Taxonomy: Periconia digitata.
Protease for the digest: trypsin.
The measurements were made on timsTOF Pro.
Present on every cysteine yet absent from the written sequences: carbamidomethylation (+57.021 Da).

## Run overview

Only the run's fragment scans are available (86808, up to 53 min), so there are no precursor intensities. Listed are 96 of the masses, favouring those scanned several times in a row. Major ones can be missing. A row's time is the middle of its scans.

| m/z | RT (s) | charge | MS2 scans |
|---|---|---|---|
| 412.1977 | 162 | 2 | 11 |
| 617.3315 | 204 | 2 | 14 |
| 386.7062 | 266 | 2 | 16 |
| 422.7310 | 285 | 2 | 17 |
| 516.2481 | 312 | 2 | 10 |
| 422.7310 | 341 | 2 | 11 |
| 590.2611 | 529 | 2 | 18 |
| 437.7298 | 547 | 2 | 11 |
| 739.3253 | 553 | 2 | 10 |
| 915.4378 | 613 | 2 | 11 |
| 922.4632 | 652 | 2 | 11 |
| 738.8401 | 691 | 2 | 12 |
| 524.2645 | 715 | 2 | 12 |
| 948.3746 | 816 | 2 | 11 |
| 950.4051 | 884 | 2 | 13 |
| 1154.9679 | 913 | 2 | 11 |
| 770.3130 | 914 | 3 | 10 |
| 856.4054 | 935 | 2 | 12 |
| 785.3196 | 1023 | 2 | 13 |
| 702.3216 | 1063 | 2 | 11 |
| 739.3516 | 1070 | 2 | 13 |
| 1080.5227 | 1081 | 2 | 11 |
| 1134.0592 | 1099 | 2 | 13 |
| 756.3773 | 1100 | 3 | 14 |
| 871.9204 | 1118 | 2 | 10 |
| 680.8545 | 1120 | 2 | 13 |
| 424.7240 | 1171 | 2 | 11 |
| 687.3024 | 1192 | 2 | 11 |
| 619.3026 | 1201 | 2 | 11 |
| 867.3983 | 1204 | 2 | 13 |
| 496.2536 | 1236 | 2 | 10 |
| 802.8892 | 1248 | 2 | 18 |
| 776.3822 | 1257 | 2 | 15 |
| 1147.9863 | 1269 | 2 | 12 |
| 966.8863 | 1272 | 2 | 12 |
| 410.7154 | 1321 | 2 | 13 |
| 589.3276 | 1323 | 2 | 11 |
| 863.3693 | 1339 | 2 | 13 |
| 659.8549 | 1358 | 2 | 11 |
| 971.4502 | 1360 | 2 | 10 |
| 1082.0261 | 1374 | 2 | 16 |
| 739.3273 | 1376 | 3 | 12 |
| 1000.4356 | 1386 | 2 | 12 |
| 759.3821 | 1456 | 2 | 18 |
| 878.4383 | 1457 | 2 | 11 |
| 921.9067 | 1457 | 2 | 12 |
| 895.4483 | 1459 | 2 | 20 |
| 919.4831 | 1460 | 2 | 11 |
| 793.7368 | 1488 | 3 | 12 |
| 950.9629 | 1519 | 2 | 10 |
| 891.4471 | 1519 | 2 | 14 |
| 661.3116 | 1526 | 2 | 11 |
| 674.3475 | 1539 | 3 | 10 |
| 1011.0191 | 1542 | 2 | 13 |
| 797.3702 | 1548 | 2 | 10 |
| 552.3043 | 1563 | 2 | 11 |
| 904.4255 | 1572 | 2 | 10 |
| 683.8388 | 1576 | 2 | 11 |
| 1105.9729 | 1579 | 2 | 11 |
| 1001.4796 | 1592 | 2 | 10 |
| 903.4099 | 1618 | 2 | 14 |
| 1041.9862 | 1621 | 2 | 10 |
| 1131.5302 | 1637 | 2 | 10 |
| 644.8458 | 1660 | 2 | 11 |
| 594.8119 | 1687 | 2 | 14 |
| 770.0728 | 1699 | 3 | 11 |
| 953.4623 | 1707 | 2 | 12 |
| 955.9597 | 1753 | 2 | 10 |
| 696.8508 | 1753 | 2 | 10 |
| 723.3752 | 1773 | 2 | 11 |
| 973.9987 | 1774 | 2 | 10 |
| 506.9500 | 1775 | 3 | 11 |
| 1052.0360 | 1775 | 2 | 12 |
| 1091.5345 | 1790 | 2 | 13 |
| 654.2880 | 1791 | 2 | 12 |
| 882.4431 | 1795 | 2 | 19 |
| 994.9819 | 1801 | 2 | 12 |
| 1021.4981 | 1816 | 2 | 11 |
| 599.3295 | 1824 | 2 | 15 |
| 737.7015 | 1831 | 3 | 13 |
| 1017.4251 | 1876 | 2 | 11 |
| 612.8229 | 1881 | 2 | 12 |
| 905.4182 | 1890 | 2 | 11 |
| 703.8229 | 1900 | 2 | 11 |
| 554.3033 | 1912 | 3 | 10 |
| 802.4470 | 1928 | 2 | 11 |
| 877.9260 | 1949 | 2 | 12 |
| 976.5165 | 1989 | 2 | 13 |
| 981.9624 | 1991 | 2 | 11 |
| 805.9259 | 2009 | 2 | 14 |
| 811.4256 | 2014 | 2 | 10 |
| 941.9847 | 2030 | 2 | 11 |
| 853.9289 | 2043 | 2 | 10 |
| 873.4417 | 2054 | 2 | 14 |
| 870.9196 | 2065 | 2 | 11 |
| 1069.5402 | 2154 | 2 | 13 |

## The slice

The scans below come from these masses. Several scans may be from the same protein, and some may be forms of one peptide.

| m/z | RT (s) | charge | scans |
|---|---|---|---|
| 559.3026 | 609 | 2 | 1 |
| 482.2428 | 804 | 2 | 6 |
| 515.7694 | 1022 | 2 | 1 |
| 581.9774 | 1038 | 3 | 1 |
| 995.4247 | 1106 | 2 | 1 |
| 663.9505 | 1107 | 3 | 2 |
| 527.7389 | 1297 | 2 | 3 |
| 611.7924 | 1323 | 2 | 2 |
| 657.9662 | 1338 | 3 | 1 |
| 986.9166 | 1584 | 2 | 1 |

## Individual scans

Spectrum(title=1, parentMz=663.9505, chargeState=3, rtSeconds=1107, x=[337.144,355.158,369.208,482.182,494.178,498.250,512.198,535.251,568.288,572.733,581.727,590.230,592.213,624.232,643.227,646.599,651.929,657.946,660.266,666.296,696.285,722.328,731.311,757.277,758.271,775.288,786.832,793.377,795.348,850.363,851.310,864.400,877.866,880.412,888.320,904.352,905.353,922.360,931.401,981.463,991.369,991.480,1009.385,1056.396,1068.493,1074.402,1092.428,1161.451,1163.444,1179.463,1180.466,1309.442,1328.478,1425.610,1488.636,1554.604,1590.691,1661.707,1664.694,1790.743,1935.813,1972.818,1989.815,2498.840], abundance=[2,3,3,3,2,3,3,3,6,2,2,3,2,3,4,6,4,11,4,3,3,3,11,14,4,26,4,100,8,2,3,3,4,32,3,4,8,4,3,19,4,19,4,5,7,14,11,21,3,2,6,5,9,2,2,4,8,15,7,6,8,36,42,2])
Rank 1: QAEAEMDFSTSPEAPHDK, very high, 99%
Source protein: Guanylate kinase (PDIGIT_LOCUS11848, A0A9W4UMJ0)
Peak identities: 512.198: b(5)-NH3, 643.227: b(6)-NH3, 657.946: p-H2O³⁺, 660.266: b(6), 722.328: y(13)-H2O²⁺, 731.311: y(13)²⁺, 757.277: b(7)-H2O, 758.271: b(7)-NH3, 775.288: b(7), 786.832: y(14)-H2O²⁺, 793.377: y(7), 880.412: y(8), 904.352: b(8)-H2O, 922.360: b(8), 931.401: y(17)²⁺, 981.463: y(9), 991.369: b(9)-H2O, 1009.385: b(9), 1068.493: y(10), 1092.428: b(10)-H2O, 1179.463: b(11)-H2O, 1180.466: b(11)-NH3, 1590.691: y(14), 1661.707: y(15), 1790.743: y(16)

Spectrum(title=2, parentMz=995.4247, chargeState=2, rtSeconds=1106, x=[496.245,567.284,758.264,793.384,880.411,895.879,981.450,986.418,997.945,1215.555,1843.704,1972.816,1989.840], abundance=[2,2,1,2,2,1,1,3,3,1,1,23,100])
Same neutral mass as scan 1, in a different charge state and at about the same time. Recurring here: that scan's y(7), y(8) and y(9).
Rank 1: QAEAEMDFSTSPEAPHDK, high, 90%
Source protein: Guanylate kinase (PDIGIT_LOCUS11848, A0A9W4UMJ0)
Peak identities: 496.245: y(4), 567.284: y(5), 758.264: b(7)-NH3, 793.384: y(7), 880.411: y(8), 895.879: y(16)²⁺, 981.450: y(9), 986.418: p-H2O²⁺, 1215.555: y(11), 1843.704: b(17), 1989.840: p

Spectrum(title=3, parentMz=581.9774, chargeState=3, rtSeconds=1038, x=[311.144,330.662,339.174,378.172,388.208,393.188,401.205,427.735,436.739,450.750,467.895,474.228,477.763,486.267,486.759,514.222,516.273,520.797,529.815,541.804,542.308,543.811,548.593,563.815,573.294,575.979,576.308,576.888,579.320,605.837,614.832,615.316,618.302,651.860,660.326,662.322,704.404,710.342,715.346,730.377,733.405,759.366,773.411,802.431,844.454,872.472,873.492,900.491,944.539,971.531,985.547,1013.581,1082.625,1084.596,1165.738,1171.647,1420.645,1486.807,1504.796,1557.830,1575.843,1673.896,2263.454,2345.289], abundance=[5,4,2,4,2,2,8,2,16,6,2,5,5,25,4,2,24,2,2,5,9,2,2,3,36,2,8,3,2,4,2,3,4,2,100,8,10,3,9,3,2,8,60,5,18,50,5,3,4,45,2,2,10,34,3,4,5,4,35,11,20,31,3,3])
Rank 1: APAPSHTPIVISGPSGAGK, very high, 99%
Source protein: Guanylate kinase (PDIGIT_LOCUS11848, A0A9W4UMJ0)
Peak identities: 330.662: y(8)²⁺, 393.188: int. APSH, 401.205: y(5)-H2O, 427.735: b(9)-H2O²⁺, 436.739: b(9)²⁺, 486.267: b(10)²⁺, 516.273: y(6), 541.804: y(12)²⁺, 573.294: y(7), 575.979: p-H2O³⁺, 576.308: p-NH3³⁺, 605.837: b(13)-H2O²⁺, 614.832: b(13)²⁺, 651.860: y(14)-H2O²⁺, 660.326: y(8), 662.322: b(7), 759.366: b(8), 773.411: y(9), 872.472: b(9), 971.531: b(10), 985.547: y(11), 1082.625: y(12), 1084.596: b(11), 1171.647: b(12), 1486.807: y(16)-H2O, 1504.796: y(16), 1557.830: y(17)-H2O, 1575.843: y(17)

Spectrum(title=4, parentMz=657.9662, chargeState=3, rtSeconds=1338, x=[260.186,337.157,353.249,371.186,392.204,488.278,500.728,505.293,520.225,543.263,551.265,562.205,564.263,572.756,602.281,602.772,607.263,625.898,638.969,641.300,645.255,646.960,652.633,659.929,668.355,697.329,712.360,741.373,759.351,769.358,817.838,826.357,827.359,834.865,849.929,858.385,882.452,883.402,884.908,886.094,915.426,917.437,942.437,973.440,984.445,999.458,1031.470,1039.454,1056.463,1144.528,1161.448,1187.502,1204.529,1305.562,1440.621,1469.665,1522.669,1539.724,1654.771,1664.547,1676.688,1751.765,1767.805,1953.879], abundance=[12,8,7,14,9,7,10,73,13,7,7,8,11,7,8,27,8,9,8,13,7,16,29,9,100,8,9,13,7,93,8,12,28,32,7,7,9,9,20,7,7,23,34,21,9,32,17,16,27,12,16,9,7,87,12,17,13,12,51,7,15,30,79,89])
Rank 1: GFVEHAQFGGNCYGTSIK, very high, 99%
Source protein: Guanylate kinase (PDIGIT_LOCUS11848, A0A9W4UMJ0)
Peak identities: 337.157: int. HAQ, 488.278: y(5)-NH3, 505.293: y(5), 520.225: y(10)-NH3²⁺, 572.756: b(11)²⁺, 602.281: y(11)²⁺, 641.300: b(6), 668.355: y(6), 769.358: b(7), 826.357: y(15)-NH3²⁺, 834.865: y(15)²⁺, 942.437: y(8), 973.440: b(9), 999.458: y(9), 1039.454: y(10)-NH3, 1056.463: y(10), 1144.528: b(11), 1522.669: y(14)-NH3, 1539.724: y(14), 1767.805: y(16)

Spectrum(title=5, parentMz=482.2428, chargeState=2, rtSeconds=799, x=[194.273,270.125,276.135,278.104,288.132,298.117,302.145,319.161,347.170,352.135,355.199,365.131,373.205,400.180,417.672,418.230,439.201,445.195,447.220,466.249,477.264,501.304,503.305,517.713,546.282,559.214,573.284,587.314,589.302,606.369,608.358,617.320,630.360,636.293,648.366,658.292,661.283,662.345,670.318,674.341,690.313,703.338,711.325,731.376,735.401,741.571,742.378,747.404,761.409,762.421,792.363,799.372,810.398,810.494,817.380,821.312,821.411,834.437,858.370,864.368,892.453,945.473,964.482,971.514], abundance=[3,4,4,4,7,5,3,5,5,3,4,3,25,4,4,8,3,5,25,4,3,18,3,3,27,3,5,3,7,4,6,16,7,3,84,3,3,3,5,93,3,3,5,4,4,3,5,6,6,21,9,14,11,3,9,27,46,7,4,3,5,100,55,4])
Rank 1: AAFGAVGADGK, very high, 99%
Source protein: Ribosomal protein L19 (PDIGIT_LOCUS2740, A0A9W4U8Q0)
Peak identities: 276.135: int. AFG, 319.161: y(3), 347.170: b(4), 447.220: y(5), 546.282: y(6), 617.320: y(7), 674.341: y(8), 799.372: b(10)-H2O, 817.380: b(10), 821.411: y(9), 892.453: y(10)

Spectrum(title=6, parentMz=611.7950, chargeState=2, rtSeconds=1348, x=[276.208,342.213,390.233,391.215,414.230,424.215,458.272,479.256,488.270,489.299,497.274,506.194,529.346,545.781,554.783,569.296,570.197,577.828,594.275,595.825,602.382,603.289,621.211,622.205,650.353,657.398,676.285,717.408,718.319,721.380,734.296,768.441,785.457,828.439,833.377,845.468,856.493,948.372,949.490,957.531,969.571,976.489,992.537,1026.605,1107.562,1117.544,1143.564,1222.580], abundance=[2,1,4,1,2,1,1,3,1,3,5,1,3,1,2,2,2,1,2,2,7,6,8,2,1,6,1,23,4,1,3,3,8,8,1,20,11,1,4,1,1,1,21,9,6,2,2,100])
Rank 1: DDFQDLVDKK, very high, 99%
Source protein: Guanylate kinase (PDIGIT_LOCUS11848, A0A9W4UMJ0)
Peak identities: 390.233: y(3), 414.230: y(7)-H2O²⁺, 489.299: y(4), 602.382: y(5), 603.289: p-NH3²⁺, 621.211: b(5), 717.408: y(6), 734.296: b(6), 828.439: y(7)-NH3, 845.468: y(7), 992.537: y(8), 1107.562: y(9)

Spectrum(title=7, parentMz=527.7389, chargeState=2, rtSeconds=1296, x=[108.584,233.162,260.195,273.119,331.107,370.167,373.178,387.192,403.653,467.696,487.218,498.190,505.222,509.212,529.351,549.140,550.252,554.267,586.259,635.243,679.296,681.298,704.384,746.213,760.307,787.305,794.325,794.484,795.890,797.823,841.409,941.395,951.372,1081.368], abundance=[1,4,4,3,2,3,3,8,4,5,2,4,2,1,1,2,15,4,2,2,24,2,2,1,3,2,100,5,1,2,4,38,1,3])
Rank 1: LFDEYPDR, very high, 99%
Source protein: Guanylate kinase (PDIGIT_LOCUS11848, A0A9W4UMJ0)
Peak identities: 233.162: a(2), 273.119: y(2)-NH3, 370.167: y(3)-NH3, 387.192: y(3), 487.218: b(4)-H2O, 505.222: b(4), 550.252: y(4), 679.296: y(5), 794.325: y(6), 941.395: y(7)

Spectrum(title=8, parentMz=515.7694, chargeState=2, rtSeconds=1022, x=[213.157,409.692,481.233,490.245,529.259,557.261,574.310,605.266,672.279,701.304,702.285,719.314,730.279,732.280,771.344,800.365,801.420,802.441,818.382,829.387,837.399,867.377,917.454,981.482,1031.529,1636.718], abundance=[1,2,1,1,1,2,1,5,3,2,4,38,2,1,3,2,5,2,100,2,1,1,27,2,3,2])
Rank 1: IVVNDDLDK, very high, 99%
Source protein: Guanylate kinase (PDIGIT_LOCUS11848, A0A9W4UMJ0)
Peak identities: 213.157: b(2), 409.692: y(7)²⁺, 490.245: y(4), 605.266: y(5), 701.304: y(6)-H2O, 702.285: y(6)-NH3, 719.314: y(6), 800.365: y(7)-H2O, 818.382: y(7), 917.454: y(8)

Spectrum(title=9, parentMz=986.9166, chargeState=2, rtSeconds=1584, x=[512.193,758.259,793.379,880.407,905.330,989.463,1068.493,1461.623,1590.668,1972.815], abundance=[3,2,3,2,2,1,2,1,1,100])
Relative to scan 1, the neutral mass is about 17.01 Da lighter. Shared peaks include that scan's y(7), y(8), y(10) and y(14). Moved by the same mass: that scan's b(7) to 758.259, b(8) to 905.330.
Rank 1: [Gln->pyro-Glu]-QAEAEMDFSTSPEAPHDK, high, 90%
Source protein: Guanylate kinase (PDIGIT_LOCUS11848, A0A9W4UMJ0)
Peak identities: 512.193: b(5), 758.259: b(7), 793.379: y(7), 880.407: y(8), 905.330: b(8), 1068.493: y(10), 1461.623: y(13), 1590.668: y(14), 1972.815: p

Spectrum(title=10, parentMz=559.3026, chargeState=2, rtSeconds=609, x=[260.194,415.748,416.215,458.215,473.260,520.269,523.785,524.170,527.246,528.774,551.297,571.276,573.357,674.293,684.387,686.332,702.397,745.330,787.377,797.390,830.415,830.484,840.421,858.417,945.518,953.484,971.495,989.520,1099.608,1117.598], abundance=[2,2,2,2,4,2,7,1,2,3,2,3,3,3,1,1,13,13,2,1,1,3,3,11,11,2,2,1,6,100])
Rank 1: ATDKEEAILK, very high, 99%
Source protein: Guanylate kinase (PDIGIT_LOCUS11848, A0A9W4UMJ0)
Peak identities: 260.194: y(2), 415.748: y(7)²⁺, 416.215: b(4), 473.260: y(8)²⁺, 523.785: y(9)²⁺, 527.246: b(5)-H2O, 573.357: y(5), 674.293: b(6), 684.387: y(6)-H2O, 702.397: y(6), 745.330: b(7), 830.415: a(8), 830.484: y(7), 858.417: b(8), 945.518: y(8), 953.484: b(9)-H2O, 971.495: b(9), 1117.598: p

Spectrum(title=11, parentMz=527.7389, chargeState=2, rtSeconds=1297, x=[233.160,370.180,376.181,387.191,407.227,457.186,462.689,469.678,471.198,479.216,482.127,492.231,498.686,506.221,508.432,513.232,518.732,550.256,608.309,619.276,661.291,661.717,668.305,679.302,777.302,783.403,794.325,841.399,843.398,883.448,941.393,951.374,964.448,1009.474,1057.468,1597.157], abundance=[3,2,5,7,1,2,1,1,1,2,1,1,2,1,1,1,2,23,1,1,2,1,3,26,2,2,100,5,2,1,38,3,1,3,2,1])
Same precursor as scan 7 and at about the same time. The peaks in common include scan 7's y(3), y(4), y(5), y(6) and y(7).
Rank 1: LFDEYPDR, very high, 99%
Source protein: Guanylate kinase (PDIGIT_LOCUS11848, A0A9W4UMJ0)
Peak identities: 233.160: a(2), 376.181: b(3), 387.191: y(3), 462.689: y(7)-NH3²⁺, 471.198: y(7)²⁺, 518.732: p-H2O²⁺, 550.256: y(4), 661.291: y(5)-H2O, 679.302: y(5), 777.302: y(6)-NH3, 794.325: y(6), 941.393: y(7)

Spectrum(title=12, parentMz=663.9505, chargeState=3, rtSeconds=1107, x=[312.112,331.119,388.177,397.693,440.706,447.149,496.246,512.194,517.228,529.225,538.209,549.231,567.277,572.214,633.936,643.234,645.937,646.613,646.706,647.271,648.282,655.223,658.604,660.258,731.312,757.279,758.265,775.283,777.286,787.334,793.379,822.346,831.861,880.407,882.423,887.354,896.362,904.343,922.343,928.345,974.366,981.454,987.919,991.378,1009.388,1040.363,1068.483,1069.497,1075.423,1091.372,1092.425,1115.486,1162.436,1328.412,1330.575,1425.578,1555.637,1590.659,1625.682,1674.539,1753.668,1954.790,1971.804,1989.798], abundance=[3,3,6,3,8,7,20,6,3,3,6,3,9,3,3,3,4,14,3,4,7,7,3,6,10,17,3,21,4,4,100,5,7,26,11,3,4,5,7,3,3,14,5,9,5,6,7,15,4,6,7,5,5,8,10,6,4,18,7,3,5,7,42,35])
Same precursor as scan 1 and at about the same time. Recurring here: scan 1's b(8), b(9), y(7), y(8), y(9), y(10), y(13)²⁺ and y(14).
Rank 1: QAEAEMDFSTSPEAPHDK, very high, 99%
Source protein: Guanylate kinase (PDIGIT_LOCUS11848, A0A9W4UMJ0)
Peak identities: 312.112: b(3)-NH3, 440.706: y(8)²⁺, 447.149: int. AEMD, 496.246: y(4), 512.194: b(5)-NH3, 529.225: b(5), 567.277: y(5), 643.234: b(6)-NH3, 647.271: int. PEAPHD, 660.258: b(6), 731.312: y(13)²⁺, 757.279: b(7)-H2O, 758.265: b(7)-NH3, 775.283: b(7), 793.379: y(7), 822.346: y(15)-H2O²⁺, 880.407: y(8), 887.354: y(16)-NH3²⁺, 904.343: b(8)-H2O, 922.343: b(8), 981.454: y(9), 991.378: b(9)-H2O, 1009.388: b(9), 1068.483: y(10), 1092.425: b(10)-H2O, 1330.575: y(12), 1590.659: y(14)

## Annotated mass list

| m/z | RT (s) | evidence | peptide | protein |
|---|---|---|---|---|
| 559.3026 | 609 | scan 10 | ATDKEEAILK | Guanylate kinase (A0A9W4UMJ0) |
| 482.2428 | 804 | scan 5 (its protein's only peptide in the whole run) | AAFGAVGADGK | Ribosomal protein L19 (A0A9W4U8Q0) (rests on one peptide) |
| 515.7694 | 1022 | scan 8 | IVVNDDLDK | Guanylate kinase (A0A9W4UMJ0) |
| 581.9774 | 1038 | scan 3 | APAPSHTPIVISGPSGAGK | Guanylate kinase (A0A9W4UMJ0) |
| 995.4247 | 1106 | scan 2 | QAEAEMDFSTSPEAPHDK | Guanylate kinase (A0A9W4UMJ0) |
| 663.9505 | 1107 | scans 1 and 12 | QAEAEMDFSTSPEAPHDK | Guanylate kinase (A0A9W4UMJ0) |
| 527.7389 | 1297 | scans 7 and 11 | LFDEYPDR | Guanylate kinase (A0A9W4UMJ0) |
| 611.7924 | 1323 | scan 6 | DDFQDLVDKK | Guanylate kinase (A0A9W4UMJ0) |
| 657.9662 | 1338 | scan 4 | GFVEHAQFGGNCYGTSIK | Guanylate kinase (A0A9W4UMJ0) |
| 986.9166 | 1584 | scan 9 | [Gln->pyro-Glu]-QAEAEMDFSTSPEAPHDK | Guanylate kinase (A0A9W4UMJ0) |

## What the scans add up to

- Scans 1, 2, 3, 4, 6, 7, 8, 9, 10, 11 and 12: 7 peptides of Guanylate kinase (PDIGIT_LOCUS11848, A0A9W4UMJ0). These scans cover residues 51-69, 76-83, 111-138, 188-197 and 201-227 of its 241 residues.